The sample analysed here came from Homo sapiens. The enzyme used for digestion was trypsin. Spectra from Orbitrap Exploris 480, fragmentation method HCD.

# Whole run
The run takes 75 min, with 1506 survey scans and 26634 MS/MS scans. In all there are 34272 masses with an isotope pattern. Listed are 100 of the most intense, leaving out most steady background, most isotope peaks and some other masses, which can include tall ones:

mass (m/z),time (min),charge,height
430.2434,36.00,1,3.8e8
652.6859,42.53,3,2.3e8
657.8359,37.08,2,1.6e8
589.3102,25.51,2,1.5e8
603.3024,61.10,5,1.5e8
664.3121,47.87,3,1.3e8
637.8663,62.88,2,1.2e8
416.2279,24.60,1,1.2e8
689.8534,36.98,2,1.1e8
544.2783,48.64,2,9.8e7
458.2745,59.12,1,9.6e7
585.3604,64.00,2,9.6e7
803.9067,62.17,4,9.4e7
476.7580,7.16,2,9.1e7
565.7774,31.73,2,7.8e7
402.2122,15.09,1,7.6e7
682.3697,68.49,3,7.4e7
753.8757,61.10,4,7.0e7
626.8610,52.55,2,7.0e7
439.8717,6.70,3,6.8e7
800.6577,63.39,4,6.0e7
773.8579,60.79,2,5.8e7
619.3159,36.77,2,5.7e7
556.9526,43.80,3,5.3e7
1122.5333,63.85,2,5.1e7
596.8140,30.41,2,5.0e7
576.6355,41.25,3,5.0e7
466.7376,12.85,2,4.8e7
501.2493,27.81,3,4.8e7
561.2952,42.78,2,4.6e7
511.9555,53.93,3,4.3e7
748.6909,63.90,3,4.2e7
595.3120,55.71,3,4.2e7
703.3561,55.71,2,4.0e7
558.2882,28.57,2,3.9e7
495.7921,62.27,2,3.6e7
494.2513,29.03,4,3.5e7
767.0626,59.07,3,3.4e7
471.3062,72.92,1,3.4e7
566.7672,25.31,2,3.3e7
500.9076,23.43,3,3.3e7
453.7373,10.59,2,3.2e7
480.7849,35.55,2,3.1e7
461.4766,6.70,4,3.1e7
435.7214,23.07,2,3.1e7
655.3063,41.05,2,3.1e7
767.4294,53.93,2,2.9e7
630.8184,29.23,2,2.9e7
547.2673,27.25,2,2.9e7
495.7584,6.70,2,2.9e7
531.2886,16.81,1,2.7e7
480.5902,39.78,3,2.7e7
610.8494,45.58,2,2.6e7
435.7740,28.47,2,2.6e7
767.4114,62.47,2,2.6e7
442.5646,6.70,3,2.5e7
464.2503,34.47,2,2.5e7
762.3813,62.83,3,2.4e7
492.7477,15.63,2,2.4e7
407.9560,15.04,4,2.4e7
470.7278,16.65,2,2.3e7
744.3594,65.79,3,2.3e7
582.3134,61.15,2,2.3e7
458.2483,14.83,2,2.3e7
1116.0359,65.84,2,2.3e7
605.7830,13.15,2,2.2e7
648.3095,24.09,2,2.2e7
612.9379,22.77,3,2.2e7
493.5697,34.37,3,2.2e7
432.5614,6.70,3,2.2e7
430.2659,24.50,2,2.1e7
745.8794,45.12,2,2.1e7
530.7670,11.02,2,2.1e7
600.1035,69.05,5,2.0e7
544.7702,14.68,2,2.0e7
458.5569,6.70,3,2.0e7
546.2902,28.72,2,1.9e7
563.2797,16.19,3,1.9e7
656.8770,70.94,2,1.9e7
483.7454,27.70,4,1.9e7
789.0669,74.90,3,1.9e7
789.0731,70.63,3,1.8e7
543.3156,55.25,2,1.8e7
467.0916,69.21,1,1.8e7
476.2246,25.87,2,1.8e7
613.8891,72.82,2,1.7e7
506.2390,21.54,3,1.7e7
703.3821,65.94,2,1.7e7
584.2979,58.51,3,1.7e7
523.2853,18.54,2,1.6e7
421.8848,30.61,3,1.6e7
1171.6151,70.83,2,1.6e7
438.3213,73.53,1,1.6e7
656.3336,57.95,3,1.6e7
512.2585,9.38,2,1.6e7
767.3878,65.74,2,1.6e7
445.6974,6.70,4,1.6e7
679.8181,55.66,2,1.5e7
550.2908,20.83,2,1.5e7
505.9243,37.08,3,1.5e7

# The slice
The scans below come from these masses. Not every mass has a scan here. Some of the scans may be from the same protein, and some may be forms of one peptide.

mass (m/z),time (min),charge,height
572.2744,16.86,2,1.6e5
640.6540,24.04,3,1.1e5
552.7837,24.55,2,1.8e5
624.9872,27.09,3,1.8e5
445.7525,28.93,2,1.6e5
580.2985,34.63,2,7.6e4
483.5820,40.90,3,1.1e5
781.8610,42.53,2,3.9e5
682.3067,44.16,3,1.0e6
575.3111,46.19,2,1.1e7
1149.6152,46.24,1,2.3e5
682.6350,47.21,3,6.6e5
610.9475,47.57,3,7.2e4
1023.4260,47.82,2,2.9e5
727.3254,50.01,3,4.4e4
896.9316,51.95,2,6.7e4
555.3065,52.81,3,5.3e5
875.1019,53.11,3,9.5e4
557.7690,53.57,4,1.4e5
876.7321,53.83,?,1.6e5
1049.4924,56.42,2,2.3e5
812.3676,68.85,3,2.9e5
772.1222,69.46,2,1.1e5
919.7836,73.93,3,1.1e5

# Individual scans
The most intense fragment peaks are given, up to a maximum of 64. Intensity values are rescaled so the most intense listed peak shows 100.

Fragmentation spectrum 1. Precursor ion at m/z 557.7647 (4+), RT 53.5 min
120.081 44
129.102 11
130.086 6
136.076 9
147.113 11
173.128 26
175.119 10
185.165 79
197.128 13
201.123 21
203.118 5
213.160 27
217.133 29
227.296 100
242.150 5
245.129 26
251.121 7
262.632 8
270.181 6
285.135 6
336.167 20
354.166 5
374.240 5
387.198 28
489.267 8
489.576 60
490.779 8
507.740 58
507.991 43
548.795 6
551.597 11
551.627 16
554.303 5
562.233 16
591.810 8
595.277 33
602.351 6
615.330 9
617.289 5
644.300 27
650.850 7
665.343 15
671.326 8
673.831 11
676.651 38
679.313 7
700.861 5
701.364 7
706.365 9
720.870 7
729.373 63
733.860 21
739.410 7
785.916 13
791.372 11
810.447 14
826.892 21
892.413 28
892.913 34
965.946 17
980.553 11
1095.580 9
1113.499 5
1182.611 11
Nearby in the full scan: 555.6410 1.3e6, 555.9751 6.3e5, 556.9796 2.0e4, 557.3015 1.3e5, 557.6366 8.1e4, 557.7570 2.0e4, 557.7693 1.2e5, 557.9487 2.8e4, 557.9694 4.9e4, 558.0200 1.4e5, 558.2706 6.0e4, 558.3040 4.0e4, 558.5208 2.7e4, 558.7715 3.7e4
Matched peaks: nothing assigned
Plausible peptides: unknown

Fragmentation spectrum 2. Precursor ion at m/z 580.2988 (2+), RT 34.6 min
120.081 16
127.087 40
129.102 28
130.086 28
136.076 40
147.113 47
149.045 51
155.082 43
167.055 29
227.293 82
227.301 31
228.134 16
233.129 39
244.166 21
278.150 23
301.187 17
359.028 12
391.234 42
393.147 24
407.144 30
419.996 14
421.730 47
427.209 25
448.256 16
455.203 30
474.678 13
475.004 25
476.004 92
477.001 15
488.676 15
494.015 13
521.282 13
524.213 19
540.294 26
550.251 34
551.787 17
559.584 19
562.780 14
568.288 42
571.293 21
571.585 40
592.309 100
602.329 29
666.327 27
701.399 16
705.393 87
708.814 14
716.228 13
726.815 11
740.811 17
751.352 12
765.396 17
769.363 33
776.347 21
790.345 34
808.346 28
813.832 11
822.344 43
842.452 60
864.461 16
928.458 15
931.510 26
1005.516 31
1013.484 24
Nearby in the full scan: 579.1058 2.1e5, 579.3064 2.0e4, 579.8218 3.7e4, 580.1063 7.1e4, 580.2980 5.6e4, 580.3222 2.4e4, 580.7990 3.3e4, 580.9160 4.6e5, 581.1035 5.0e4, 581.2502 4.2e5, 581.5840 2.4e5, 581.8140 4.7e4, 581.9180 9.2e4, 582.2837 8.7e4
Matched peaks: 147.113 (y1), 391.234 (y3), 592.309 (y6), 705.393 (y7), 842.452 (y8), 421.730 (y8++), 1005.516 (y9), 551.787 (y10++), 155.082 (b2), 455.203 (b4), 568.288 (b5), 769.363 (b8), 1013.484 (b10), 129.102 (y1-H2O), 130.086 (y1-NH3), 751.352 (b8-H2O), 127.087 (a2), 427.209 (a4), 540.294 (a5), 571.293 (parent-H2O++), 228.134 (int. IGG), 120.081 (F immonium), 136.076 (Y immonium)
Plausible peptides:
1) GPYHIGGSPFK, probability 99%

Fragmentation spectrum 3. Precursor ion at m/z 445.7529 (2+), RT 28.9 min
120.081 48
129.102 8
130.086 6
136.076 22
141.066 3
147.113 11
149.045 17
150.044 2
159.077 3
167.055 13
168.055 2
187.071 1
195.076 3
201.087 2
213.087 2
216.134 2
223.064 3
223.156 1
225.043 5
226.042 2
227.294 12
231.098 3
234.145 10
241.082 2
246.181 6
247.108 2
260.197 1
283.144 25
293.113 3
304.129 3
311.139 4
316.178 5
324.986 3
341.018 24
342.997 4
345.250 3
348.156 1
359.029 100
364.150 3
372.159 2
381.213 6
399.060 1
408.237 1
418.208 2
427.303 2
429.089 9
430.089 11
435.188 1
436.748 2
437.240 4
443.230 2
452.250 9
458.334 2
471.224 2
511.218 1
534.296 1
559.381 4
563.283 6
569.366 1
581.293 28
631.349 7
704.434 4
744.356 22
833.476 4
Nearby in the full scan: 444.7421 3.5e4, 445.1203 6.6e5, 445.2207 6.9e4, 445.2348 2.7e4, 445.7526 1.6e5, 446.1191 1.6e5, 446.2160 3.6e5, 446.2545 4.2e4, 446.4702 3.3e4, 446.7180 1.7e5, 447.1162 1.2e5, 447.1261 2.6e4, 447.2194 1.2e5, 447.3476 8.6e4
Matched peaks: 147.113 (y1), 246.181 (y2), 345.250 (y3), 458.334 (y4), 704.434 (y6), 833.476 (y7), 187.071 (b2), 129.102 (y1-H2O), 130.086 (y1-NH3), 408.237 (y7-H2O++), 159.077 (a2), 436.748 (parent-H2O++), 437.240 (parent-NH3++), 136.076 (Y immonium)
Plausible peptides:
1) GEYT[Dehydrated]LVVK, probability 15%
2) GE[Dehydrated]YTLVVK, probability 15%

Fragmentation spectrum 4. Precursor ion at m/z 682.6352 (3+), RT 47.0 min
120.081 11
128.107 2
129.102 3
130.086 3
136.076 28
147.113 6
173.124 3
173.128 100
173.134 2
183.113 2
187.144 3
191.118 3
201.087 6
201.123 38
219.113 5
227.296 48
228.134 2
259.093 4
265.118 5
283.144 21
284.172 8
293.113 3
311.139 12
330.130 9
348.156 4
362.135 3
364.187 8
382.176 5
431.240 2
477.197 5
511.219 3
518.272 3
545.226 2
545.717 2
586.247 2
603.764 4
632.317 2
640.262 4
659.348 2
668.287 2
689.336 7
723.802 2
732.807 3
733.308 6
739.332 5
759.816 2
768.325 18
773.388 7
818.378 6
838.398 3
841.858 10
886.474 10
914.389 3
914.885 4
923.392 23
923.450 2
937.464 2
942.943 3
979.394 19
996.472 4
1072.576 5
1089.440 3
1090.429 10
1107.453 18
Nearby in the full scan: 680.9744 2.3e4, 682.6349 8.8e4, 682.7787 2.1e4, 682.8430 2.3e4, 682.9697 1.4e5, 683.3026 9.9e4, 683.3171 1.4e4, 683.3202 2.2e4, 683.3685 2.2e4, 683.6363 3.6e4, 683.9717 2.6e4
Matched peaks: 147.113 (y1), 284.172 (y2), 431.240 (y3), 518.272 (y4), 632.317 (y5), 689.336 (y6), 818.378 (y7), 1107.453 (y9), 603.764 (y10++), 668.287 (y11++), 732.807 (y12++), 768.325 (y13++), 841.858 (y14++), 923.392 (y15++), 201.123 (b2), 364.187 (b3), 129.102 (y1-H2O), 130.086 (y1-NH3), 1089.440 (y9-H2O), 1090.429 (y9-NH3), 545.226 (y9-H2O++), 545.717 (y9-NH3++), 723.802 (y12-H2O++), 759.816 (y13-NH3++), 914.389 (y15-H2O++), 914.885 (y15-NH3++), 183.113 (b2-H2O), 173.128 (a2), 191.118 (int. FA-CO), 201.087 (int. AE), 219.113 (int. FA), 259.093 (int. EE), 283.144 (int. YF-CO), 311.139 (int. YF), 330.130 (int. AEE), 348.156 (int. FAE), 382.176 (int. YFA), 477.197 (int. FAEE), 511.219 (int. YFAE), 120.081 (F immonium), 136.076 (Y immonium), 733.308 (y12++ iso1)
Plausible peptides:
1) TVYFAEEVQ[Deamidated]C[Carbamidomethyl]EGNSFHK, probability 75%

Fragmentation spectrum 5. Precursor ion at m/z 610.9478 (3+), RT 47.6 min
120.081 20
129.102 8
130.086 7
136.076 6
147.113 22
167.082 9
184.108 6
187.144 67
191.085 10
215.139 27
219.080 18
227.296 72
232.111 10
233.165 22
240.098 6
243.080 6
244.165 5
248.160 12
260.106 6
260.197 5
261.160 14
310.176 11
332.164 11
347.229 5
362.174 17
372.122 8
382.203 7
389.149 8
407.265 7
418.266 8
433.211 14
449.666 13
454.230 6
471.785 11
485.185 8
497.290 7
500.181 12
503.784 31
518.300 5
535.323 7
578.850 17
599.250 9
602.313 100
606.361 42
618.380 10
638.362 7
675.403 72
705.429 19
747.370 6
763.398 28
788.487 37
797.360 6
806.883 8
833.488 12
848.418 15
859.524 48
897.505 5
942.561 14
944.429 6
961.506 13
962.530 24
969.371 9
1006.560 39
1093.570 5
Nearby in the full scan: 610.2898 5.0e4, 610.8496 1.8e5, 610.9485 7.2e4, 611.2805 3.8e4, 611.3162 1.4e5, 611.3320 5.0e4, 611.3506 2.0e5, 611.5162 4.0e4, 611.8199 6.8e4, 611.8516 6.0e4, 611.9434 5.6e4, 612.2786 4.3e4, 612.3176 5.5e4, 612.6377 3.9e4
Matched peaks: 147.113 (y1), 310.176 (y2), 763.398 (y7), 382.203 (y7++), 806.883 (y15++), 219.080 (b2), 969.371 (b9), 129.102 (y1-H2O), 130.086 (y1-NH3), 191.085 (a2), 136.076 (Y immonium)
Plausible peptides:
1) M[Oxidation]APYQGPDAVPGALDYK with a sodium ion in place of a proton (+21.982 Da); the site is not settled, probability 40%

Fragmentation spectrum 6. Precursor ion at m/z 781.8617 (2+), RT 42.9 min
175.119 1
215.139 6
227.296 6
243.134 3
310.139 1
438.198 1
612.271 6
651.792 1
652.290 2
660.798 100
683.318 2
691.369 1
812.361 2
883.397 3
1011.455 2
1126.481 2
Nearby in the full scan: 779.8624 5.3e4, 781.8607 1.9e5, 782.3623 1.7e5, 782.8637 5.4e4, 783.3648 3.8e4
Matched peaks: nothing assigned
Plausible peptides: no confident match

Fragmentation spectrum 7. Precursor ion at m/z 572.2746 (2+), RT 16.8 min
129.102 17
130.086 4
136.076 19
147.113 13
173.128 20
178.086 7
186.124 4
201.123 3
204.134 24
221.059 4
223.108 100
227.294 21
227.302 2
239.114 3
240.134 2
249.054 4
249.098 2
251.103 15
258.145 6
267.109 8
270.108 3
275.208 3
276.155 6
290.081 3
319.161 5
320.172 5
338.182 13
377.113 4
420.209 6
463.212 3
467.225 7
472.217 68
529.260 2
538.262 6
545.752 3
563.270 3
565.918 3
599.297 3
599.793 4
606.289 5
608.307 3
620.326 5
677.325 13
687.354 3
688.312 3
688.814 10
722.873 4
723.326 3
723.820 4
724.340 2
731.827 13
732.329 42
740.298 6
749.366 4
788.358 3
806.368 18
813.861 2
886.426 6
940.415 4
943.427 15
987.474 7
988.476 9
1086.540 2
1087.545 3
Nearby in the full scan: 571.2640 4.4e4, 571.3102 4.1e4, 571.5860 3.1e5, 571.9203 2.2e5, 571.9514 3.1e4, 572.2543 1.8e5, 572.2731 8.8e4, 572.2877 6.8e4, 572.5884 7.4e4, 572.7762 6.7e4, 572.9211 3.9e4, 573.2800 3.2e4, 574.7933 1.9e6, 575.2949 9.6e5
Matched peaks: 147.113 (y1), 204.134 (y2), 319.161 (y3), 420.209 (y4), 606.289 (y5), 677.325 (y6), 806.368 (y7), 943.427 (y8), 472.217 (y8++), 201.123 (b2), 338.182 (b3), 467.225 (b4), 538.262 (b5), 724.340 (b6), 940.415 (b8), 129.102 (y1-H2O), 130.086 (y1-NH3), 186.124 (y2-H2O), 788.358 (y7-H2O), 463.212 (y8-H2O++), 320.172 (b3-H2O), 173.128 (a2), 563.270 (parent-H2O++)
Plausible peptides:
1) SIHEAWTDGK, probability 99%

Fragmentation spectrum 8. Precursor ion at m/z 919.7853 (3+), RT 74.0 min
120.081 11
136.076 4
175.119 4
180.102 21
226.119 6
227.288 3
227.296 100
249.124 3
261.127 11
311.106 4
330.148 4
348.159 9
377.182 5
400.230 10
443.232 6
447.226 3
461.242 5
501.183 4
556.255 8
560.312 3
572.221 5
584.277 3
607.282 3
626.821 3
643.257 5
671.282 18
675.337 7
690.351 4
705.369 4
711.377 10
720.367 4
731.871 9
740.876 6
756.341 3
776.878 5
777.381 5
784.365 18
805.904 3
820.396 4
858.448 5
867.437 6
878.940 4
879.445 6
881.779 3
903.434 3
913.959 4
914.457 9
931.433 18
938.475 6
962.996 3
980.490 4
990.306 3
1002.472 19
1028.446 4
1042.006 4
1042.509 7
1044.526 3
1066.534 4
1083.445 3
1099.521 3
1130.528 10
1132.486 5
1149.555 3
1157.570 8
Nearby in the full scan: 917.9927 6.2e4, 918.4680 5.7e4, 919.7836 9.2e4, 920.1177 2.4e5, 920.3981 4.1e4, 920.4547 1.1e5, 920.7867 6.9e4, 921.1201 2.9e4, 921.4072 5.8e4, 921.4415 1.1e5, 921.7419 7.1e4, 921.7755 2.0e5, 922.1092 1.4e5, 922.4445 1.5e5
Matched peaks: 175.119 (y1), 556.255 (y4), 671.282 (y5), 784.365 (y6), 931.433 (y7), 1002.472 (y8), 1130.528 (y9), 1042.006 (y18++), 1099.521 (y19++), 261.127 (b2), 348.159 (b3), 461.242 (b4), 560.312 (b5), 675.337 (b6), 584.277 (b11++), 690.351 (b13++), 740.876 (b14++), 913.959 (b17++), 607.282 (y5-CH4SO), 720.367 (y6-CH4SO), 867.437 (y7-CH4SO), 938.475 (y8-CH4SO), 1066.534 (y9-CH4SO), 330.148 (b3-H2O), 443.232 (b4-H2O), 731.871 (b14-H2O++), 805.904 (b15-NH3++), 377.182 (int. TFQ), 447.226 (int. M[Oxidation]SLV), 120.081 (F immonium), 914.457 (b17++ iso1), 1042.509 (y18++ iso1)
Plausible peptides:
1) IM[Oxidation]SLVDPNHSGLVTFQAFIDFM[Oxidation]SR, probability 99%

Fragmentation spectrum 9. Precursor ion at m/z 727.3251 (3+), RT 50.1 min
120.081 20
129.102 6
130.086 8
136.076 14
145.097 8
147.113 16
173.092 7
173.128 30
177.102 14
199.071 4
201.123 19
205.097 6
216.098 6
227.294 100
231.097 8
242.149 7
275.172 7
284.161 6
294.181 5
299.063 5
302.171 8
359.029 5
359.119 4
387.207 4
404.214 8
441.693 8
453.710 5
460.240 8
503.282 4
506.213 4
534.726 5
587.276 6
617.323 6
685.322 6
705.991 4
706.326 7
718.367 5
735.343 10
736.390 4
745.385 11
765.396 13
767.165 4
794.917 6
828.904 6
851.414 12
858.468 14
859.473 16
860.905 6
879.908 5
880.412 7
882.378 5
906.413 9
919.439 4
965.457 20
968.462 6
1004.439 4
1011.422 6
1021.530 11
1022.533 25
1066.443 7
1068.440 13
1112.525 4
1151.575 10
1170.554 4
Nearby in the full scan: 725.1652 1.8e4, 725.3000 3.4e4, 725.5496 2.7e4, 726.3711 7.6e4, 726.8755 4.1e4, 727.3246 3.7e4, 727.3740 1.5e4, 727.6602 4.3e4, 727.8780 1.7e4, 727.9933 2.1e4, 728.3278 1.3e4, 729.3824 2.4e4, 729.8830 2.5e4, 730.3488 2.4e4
Matched peaks: 147.113 (y1), 294.181 (y2), 736.390 (y6), 851.414 (y7), 965.457 (y8), 1112.525 (y9), 1004.439 (y16++), 173.092 (b2), 735.343 (b6), 882.378 (b7), 441.693 (b7++), 1011.422 (b8), 506.213 (b8++), 1068.440 (b9), 534.726 (b9++), 129.102 (y1-H2O), 130.086 (y1-NH3), 145.097 (a2), 705.991 (parent-CH4SO+++), 359.119 (int. NDE), 120.081 (F immonium), 136.076 (Y immonium), 706.326 (parent-CH4SO+++ iso1)
Plausible peptides:
1) TADRQYM[Oxidation]EGFNDELEAFK, probability 99%
Probable second peptide in the scan: SLTEYLQNVEQK (2+, m/z 726.37): 201.123 (b2), 275.172 (y2), 302.171 (b3), 404.214 (y3), 503.282 (y4), 617.323 (y5), 745.385 (y6), 858.468 (y7), 1021.530 (y8)

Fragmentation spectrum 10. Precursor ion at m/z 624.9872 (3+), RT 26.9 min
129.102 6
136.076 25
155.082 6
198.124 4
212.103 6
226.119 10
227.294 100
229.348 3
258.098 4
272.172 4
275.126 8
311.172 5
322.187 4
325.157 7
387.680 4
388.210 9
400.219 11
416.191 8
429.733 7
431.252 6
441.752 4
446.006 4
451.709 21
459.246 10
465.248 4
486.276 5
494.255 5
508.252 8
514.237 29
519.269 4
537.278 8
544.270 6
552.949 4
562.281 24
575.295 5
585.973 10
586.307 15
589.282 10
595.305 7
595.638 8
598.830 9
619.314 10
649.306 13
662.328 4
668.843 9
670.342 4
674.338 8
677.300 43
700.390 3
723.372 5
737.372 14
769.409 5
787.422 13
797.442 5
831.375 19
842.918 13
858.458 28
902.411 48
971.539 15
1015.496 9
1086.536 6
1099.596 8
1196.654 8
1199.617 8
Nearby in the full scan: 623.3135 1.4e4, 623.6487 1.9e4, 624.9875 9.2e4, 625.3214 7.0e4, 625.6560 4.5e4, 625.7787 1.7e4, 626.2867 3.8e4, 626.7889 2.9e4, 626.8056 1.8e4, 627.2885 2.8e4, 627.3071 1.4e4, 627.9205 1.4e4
Matched peaks: 400.219 (y4), 537.278 (y5), 674.338 (y6), 787.422 (y7), 858.458 (y8), 429.733 (y8++), 971.539 (y9), 486.276 (y9++), 1099.596 (y11), 1196.654 (y12), 598.830 (y12++), 514.237 (b4), 677.300 (b5), 387.680 (b6++), 831.375 (b7), 416.191 (b7++), 902.411 (b8), 451.709 (b8++), 1015.496 (b9), 508.252 (b9++), 1086.536 (b10), 1199.617 (b11), 668.843 (b12++), 737.372 (b13++), 842.918 (b15++), 649.306 (a5), 619.314 (parent-NH3+++), 155.082 (int. PG), 212.103 (int. PN), 226.119 (int. PGA), 275.126 (int. HH), 311.172 (int. PNV), 322.187 (int. AIH), 388.210 (int. IHH), 459.246 (int. AIHH), 136.076 (Y immonium)
Plausible peptides:
1) RDQNYPGAIAIHHPNVA, probability 98%

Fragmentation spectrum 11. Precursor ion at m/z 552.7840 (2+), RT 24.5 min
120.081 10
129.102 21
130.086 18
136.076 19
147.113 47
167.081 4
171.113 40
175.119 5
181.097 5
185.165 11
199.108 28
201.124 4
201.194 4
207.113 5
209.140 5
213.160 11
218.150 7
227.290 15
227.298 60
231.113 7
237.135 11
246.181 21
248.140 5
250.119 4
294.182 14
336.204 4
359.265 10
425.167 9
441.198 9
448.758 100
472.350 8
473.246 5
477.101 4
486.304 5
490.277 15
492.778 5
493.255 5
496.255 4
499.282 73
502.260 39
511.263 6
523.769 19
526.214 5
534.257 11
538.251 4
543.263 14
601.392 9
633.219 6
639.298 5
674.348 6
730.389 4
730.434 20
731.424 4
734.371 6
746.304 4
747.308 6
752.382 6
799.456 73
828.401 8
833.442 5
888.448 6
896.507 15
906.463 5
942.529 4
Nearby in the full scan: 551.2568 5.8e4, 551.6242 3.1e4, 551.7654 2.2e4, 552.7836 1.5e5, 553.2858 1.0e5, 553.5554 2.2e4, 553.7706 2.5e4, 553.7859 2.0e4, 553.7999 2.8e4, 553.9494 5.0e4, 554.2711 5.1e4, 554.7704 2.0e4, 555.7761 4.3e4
Matched peaks: nothing assigned
Plausible peptides: none found

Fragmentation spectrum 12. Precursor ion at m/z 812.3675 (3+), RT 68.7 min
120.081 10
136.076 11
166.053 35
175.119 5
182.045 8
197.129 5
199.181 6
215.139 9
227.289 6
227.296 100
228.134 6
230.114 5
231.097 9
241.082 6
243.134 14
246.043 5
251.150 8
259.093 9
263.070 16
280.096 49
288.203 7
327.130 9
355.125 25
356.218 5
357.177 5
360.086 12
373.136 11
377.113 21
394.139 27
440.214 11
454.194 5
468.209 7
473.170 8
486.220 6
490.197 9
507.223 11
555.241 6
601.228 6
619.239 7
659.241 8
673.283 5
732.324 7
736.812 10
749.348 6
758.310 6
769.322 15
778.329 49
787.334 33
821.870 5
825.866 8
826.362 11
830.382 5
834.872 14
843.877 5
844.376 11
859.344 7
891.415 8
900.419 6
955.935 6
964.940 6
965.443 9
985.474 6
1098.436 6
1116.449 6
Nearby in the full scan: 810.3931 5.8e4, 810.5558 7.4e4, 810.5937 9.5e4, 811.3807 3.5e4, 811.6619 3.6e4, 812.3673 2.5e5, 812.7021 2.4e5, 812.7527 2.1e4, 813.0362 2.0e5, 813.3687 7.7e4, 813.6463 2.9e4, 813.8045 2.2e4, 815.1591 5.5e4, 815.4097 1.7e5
Matched peaks: 166.053 (y1), 280.096 (y2), 394.139 (y3), 507.223 (y4), 749.348 (y6), 259.093 (b2), 373.136 (b3), 486.220 (b4), 1116.449 (b9), 736.812 (b12++), 787.334 (b13++), 843.877 (b14++), 900.419 (b15++), 964.940 (b16++), 263.070 (y2-NH3), 377.113 (y3-NH3), 490.197 (y4-NH3), 619.239 (y5-NH3), 732.324 (y6-NH3), 241.082 (b2-H2O), 355.125 (b3-H2O), 468.209 (b4-H2O), 555.241 (b5-H2O), 1098.436 (b9-H2O), 778.329 (b13-H2O++), 834.872 (b14-H2O++), 891.415 (b15-H2O++), 955.935 (b16-H2O++), 231.097 (a2), 197.129 (int. TL-H2O), 215.139 (int. TL), 228.134 (int. NL), 230.114 (int. QT), 243.134 (int. LE), 356.218 (int. LLE), 357.177 (int. ENL), 965.443 (b16++ iso1)
Plausible peptides:
1) EENLSMHQM[Oxidation]LDQTLLELNNM[Oxidation], probability 70%
2) EENLSM[Oxidation]HQMLDQTLLELNNM[Oxidation], probability 25%

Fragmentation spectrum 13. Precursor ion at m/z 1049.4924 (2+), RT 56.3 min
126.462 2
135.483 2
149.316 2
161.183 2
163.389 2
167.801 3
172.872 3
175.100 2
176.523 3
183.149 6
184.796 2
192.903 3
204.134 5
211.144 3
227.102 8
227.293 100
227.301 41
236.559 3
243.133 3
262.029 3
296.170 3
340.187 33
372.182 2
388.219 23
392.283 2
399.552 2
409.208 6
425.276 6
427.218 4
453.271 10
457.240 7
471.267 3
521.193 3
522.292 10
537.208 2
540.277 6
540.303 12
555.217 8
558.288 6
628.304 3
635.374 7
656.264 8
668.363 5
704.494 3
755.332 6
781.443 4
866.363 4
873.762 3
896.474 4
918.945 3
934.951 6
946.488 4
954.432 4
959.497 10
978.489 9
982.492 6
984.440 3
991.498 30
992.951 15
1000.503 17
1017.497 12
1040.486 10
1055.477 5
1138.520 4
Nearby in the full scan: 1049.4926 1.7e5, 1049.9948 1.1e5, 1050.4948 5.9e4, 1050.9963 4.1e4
Matched peaks: 204.134 (y2), 388.219 (y4), 555.217 (y5), 656.264 (y6), 755.332 (y7), 954.432 (y9), 1055.477 (y10), 992.951 (y18++), 211.144 (b2), 340.187 (b3), 453.271 (b4), 540.303 (b5), 781.443 (b7), 896.474 (b8), 457.240 (y5-H3PO4), 537.208 (y5-H2O), 558.288 (y6-H3PO4), 866.363 (y8-NH3), 1138.520 (y11-CH4SO), 984.440 (y18-NH3++), 522.292 (b5-H2O), 635.374 (b6-H2O), 183.149 (a2), 425.276 (a4), 1000.503 (parent-H3PO4++), 1017.497 (parent-CH4SO++), 1040.486 (parent-H2O++), 227.102 (int. PE), 243.133 (int. EI), 427.218 (int. PEIS), 668.363 (int. PEISIQ)
Plausible peptides:
1) IPEISIQDM[Oxidation]TAQVTS[Phospho]PSGK, probability 98%

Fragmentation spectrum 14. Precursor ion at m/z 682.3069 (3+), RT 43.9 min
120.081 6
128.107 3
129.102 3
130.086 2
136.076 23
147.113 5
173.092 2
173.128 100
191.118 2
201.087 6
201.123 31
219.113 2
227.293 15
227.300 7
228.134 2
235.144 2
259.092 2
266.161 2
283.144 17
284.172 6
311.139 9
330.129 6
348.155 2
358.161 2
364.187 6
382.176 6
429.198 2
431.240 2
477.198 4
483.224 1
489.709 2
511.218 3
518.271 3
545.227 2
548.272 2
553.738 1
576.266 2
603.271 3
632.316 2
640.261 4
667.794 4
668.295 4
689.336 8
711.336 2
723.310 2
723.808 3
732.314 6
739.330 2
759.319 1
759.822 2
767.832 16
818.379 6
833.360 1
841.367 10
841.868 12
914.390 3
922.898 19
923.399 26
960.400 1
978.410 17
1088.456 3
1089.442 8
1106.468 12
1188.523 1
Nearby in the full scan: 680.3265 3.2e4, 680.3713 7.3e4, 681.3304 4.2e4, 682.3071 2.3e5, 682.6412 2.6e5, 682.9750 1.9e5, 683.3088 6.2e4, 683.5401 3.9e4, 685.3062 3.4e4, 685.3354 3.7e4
Matched peaks: 147.113 (y1), 284.172 (y2), 431.240 (y3), 518.271 (y4), 632.316 (y5), 689.336 (y6), 818.379 (y7), 978.410 (y8), 489.709 (y8++), 1106.468 (y9), 553.738 (y9++), 603.271 (y10++), 667.794 (y11++), 732.314 (y12++), 767.832 (y13++), 841.367 (y14++), 922.898 (y15++), 201.123 (b2), 364.187 (b3), 711.336 (b6), 129.102 (y1-H2O), 130.086 (y1-NH3), 266.161 (y2-H2O), 960.400 (y8-H2O), 1088.456 (y9-H2O), 1089.442 (y9-NH3), 545.227 (y9-NH3++), 723.310 (y12-H2O++), 723.808 (y12-NH3++), 759.319 (y13-NH3++), 914.390 (y15-NH3++), 173.128 (a2), 173.092 (int. AE-CO), 191.118 (int. FA-CO), 201.087 (int. AE), 219.113 (int. FA), 228.134 (int. VQ), 259.092 (int. EE), 283.144 (int. YF-CO), 311.139 (int. YF), 330.129 (int. AEE), 348.155 (int. FAE), 358.161 (int. EEV), 382.176 (int. YFA), 429.198 (int. AEEV), 477.198 (int. FAEE), 511.218 (int. YFAE), 120.081 (F immonium), 136.076 (Y immonium), 668.295 (y11++ iso1), 759.822 (y13-NH3++ iso1), 841.868 (y14++ iso1), 923.399 (y15++ iso1)
Plausible peptides:
1) TVYFAEEVQC[Carbamidomethyl]EGNSFHK, probability 99%

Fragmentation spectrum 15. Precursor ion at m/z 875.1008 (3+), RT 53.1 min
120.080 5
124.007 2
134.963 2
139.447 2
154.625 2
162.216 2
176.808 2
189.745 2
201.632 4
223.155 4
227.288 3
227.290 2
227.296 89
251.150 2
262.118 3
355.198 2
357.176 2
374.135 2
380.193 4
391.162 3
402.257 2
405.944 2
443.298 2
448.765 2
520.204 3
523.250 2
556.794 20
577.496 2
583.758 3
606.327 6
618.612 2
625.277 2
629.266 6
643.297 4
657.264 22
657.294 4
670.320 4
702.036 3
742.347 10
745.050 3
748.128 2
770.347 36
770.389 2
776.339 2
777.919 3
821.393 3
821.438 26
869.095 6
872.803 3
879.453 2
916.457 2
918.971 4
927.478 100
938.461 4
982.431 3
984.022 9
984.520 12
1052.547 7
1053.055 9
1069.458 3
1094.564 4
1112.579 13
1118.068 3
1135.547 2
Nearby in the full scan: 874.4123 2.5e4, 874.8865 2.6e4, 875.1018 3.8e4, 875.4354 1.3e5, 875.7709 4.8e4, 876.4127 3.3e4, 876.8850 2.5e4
Matched peaks: 402.257 (y3), 201.632 (y3++), 916.457 (y9), 1112.579 (y11), 556.794 (y11++), 606.327 (y12++), 777.919 (y15++), 821.438 (y16++), 927.478 (y18++), 984.022 (y19++), 1052.547 (y20++), 745.050 (y21+++), 262.118 (b2), 391.162 (b3), 520.204 (b4), 657.264 (b5), 770.347 (b6), 982.431 (b8), 1069.458 (b9), 583.758 (b10++), 657.294 (b11++), 1094.564 (y11-H2O), 918.971 (y18-NH3++), 374.135 (b3-NH3), 629.266 (a5), 742.347 (a6), 869.095 (parent-H2O+++), 223.155 (int. HI-CO), 251.150 (int. HI), 355.198 (int. PVAS), 380.193 (int. EHI), 120.080 (F immonium), 984.520 (y19++ iso1), 1053.055 (y20++ iso1)
Plausible peptides:
1) FNEEHIPDSPFVVPVASPSGDARR, probability 99%

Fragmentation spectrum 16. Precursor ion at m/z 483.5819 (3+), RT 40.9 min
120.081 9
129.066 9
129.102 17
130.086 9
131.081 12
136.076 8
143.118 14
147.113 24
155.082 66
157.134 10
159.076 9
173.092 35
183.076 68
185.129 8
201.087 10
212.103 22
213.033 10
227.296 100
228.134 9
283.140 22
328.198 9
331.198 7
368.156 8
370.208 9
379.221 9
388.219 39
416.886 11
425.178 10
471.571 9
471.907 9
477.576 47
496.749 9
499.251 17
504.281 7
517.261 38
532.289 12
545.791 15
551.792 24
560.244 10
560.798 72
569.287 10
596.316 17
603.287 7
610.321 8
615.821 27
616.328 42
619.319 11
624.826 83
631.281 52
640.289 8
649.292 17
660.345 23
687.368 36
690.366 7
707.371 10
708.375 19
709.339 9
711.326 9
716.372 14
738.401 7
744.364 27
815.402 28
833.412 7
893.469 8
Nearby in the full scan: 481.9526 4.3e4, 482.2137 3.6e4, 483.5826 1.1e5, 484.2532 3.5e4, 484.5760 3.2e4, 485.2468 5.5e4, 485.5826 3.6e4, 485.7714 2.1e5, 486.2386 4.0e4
Matched peaks: nothing assigned
Plausible peptides: not identified

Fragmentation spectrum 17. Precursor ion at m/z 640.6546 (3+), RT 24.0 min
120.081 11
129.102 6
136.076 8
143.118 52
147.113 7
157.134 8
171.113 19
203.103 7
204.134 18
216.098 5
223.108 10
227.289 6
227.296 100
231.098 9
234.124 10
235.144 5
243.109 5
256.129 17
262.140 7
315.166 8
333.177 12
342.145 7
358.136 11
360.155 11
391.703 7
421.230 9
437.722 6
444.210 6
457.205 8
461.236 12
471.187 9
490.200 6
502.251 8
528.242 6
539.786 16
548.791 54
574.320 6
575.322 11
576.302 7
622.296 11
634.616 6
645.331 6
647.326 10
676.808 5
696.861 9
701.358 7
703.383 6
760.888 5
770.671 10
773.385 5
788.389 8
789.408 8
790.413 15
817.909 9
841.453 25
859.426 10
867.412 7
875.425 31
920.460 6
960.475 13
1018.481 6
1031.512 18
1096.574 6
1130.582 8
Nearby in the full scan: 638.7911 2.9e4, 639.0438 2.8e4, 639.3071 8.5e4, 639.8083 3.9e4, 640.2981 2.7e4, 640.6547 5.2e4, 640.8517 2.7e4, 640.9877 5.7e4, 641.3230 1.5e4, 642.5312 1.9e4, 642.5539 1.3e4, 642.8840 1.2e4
Matched peaks: 147.113 (y1), 262.140 (y2), 701.358 (y6), 788.389 (y7), 859.426 (y8), 1031.512 (y10), 1130.582 (y11), 647.326 (y12++), 696.861 (y13++), 760.888 (y14++), 817.909 (y15++), 875.425 (y16++), 171.113 (b2), 528.242 (b5), 960.475 (b9), 129.102 (y1-H2O), 143.118 (a2), 256.129 (int. ASP), 358.136 (int. DNQ), 457.205 (int. VDNQ), 136.076 (Y immonium)
Plausible peptides:
1) AVDNQVYVATASPARDDK, probability 99%

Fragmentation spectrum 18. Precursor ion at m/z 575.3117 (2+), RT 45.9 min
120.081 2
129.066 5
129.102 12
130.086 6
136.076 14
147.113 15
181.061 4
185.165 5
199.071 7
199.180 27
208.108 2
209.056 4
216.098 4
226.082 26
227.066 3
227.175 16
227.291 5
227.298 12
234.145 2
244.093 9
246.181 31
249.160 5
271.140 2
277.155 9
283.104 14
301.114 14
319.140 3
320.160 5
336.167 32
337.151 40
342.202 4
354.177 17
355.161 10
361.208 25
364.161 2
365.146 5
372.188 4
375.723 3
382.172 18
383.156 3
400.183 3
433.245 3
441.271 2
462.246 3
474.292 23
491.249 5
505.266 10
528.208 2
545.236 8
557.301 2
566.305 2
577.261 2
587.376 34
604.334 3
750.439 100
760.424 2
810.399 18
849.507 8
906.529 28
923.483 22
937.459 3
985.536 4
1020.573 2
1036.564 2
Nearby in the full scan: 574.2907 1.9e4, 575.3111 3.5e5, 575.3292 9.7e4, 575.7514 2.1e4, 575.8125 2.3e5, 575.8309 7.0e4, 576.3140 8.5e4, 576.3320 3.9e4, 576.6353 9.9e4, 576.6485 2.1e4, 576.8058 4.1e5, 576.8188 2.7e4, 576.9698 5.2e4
Matched peaks: 147.113 (y1), 246.181 (y2), 361.208 (y3), 474.292 (y4), 587.376 (y5), 750.439 (y6), 375.723 (y6++), 849.507 (y7), 906.529 (y8), 1020.573 (y9), 244.093 (b2), 301.114 (b3), 400.183 (b4), 129.102 (y1-H2O), 130.086 (y1-NH3), 226.082 (b2-H2O), 227.066 (b2-NH3), 283.104 (b3-H2O), 382.172 (b4-H2O), 383.156 (b4-NH3), 545.236 (b5-H2O), 216.098 (a2), 372.188 (a4), 566.305 (parent-H2O++), 199.180 (int. LI-CO), 227.175 (int. LI), 249.160 (int. YL-CO), 271.140 (int. NGV), 277.155 (int. YL), 320.160 (int. GVY), 342.202 (int. LID), 433.245 (int. GVYL), 441.271 (int. LIDV), 505.266 (int. YLID), 136.076 (Y immonium)
Plausible peptides:
1) ENGVYLIDVK, probability 99%

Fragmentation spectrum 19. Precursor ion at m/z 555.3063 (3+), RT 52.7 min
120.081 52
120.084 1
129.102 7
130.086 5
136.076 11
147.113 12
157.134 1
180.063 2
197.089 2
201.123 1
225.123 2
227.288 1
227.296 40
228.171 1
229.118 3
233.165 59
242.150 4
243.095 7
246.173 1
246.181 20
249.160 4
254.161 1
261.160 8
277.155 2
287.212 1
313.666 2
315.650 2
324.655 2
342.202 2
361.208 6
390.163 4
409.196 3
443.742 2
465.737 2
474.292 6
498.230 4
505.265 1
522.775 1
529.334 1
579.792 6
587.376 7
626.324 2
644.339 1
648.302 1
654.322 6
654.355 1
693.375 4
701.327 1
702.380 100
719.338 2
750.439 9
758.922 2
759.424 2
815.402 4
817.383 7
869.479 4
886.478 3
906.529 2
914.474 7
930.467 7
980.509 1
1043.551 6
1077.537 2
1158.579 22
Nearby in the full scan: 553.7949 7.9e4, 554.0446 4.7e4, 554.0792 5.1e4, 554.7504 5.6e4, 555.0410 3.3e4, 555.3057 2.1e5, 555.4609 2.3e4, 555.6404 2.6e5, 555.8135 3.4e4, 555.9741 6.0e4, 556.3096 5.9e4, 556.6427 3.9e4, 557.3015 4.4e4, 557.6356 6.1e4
Against scan 18, the neutral mass is about 514.29 Da heavier. Recurring here: scan 18's y1, y2, y3, y4, y5, y6 and y8. Moved by the same mass: that scan's b3 to 815.402 (b7 here), b4 to 914.474 (b8 here).
Matched peaks: 147.113 (y1), 246.181 (y2), 361.208 (y3), 474.292 (y4), 587.376 (y5), 750.439 (y6), 906.529 (y8), 702.380 (y12++), 758.922 (y13++), 261.160 (b2), 815.402 (b7), 914.474 (b8), 1077.537 (b9), 129.102 (y1-H2O), 130.086 (y1-NH3), 228.171 (y2-H2O), 693.375 (y12-H2O++), 626.324 (b5-NH3), 313.666 (b5-NH3++), 233.165 (a2), 886.478 (a8), 201.123 (int. ID-CO), 229.118 (int. ID), 249.160 (int. YL-CO), 254.161 (int. PR), 277.155 (int. YL), 342.202 (int. LID), 498.230 (int. PREN[Deamidated]), 505.265 (int. YLID), 654.322 (int. PREN[Deamidated]GV), 120.081 (F immonium), 136.076 (Y immonium), 759.424 (y13++ iso1)
Plausible peptides:
1) FIPREN[Deamidated]GVYLIDVK, probability 80%
2) FIPR[Deamidated]ENGVYLIDVK, probability 5%

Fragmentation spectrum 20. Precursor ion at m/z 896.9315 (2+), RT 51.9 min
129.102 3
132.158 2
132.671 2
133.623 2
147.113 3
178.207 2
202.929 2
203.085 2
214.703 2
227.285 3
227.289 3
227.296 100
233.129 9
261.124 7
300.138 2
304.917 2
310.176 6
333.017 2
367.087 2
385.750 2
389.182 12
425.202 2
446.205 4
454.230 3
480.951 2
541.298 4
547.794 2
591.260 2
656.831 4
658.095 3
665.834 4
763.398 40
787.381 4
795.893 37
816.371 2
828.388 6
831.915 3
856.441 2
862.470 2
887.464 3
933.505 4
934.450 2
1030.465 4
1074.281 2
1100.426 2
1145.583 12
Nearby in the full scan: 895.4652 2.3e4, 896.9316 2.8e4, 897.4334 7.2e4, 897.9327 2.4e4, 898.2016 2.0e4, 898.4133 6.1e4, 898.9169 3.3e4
Matched peaks: 147.113 (y1), 310.176 (y2), 425.202 (y3), 763.398 (y7), 862.470 (y8), 933.505 (y9), 1145.583 (y11), 665.834 (y13++), 795.893 (y15++), 203.085 (b2), 300.138 (b3), 591.260 (b5), 1030.465 (b10), 129.102 (y1-H2O), 656.831 (y13-H2O++), 787.381 (y15-NH3++), 389.182 (int. PYQ), 446.205 (int. PYQG), 454.230 (int. PGALD)
Plausible peptides:
1) MAPYQGPDAVPGALDYK, probability 99%

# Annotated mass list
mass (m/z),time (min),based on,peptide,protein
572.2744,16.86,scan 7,SIHEAWTDGK,ACTN4 (or a close relative)
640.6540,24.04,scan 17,AVDNQVYVATASPARDDK,NIT2
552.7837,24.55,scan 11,unknown,-
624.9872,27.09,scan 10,RDQNYPGAIAIHHPNVA,"Protease 1 (P15636) of Achromobacter lyticus, a contaminant"
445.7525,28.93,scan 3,GEYT[Dehydrated]LVVK (only a guess),"FLNA, if the peptide is right"
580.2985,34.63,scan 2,GPYHIGGSPFK,FLNA
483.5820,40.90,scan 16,unknown,-
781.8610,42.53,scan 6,unknown,-
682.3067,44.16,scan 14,TVYFAEEVQC[Carbamidomethyl]EGNSFHK,CSRP1
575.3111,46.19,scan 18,ENGVYLIDVK,FLNA
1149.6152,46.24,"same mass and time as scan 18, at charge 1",ENGVYLIDVK,FLNA
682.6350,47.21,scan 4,TVYFAEEVQ[Deamidated]C[Carbamidomethyl]EGNSFHK (uncertain),"CSRP1, if the peptide is right"
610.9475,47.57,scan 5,"M[Oxidation]APYQGPDAVPGALDYK, carrying a sodium ion in place of a proton (+21.982 Da) at an undetermined site (only a guess)","ACTN4, if the peptide is right"
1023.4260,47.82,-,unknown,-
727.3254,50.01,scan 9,TADRQYM[Oxidation]EGFNDELEAFK,CDC37
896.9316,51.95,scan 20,MAPYQGPDAVPGALDYK,ACTN4
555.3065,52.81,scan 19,FIPREN[Deamidated]GVYLIDVK (site uncertain),FLNA
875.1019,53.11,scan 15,FNEEHIPDSPFVVPVASPSGDARR,FLNA
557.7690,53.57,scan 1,unknown,-
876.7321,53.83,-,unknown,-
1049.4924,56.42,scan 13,IPEISIQDM[Oxidation]TAQVTS[Phospho]PSGK,FLNA
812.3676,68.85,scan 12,EENLSMHQM[Oxidation]LDQTLLELNNM[Oxidation] (site uncertain),TPM1 (or a close relative)
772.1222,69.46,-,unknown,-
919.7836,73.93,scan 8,IM[Oxidation]SLVDPNHSGLVTFQAFIDFM[Oxidation]SR,ACTN4

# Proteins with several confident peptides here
- Scans 2, 13, 15, 18 and 19: 5 peptides of Filamin-A (FLNA, P21333). These scans cover residues 2166-2184, 2311-2334, 2392-2405 and 2503-2513 of its 2647 residues. Scan 3 may belong here too.
- Scans 7, 8 and 20: 3 peptides of Alpha-actinin-4 (ACTN4, O43707). These scans cover residues 423-432, 814-837 and 883-899 of its 911 residues. 1 of the peptides could also come from a close relative. Scan 5 may belong here too.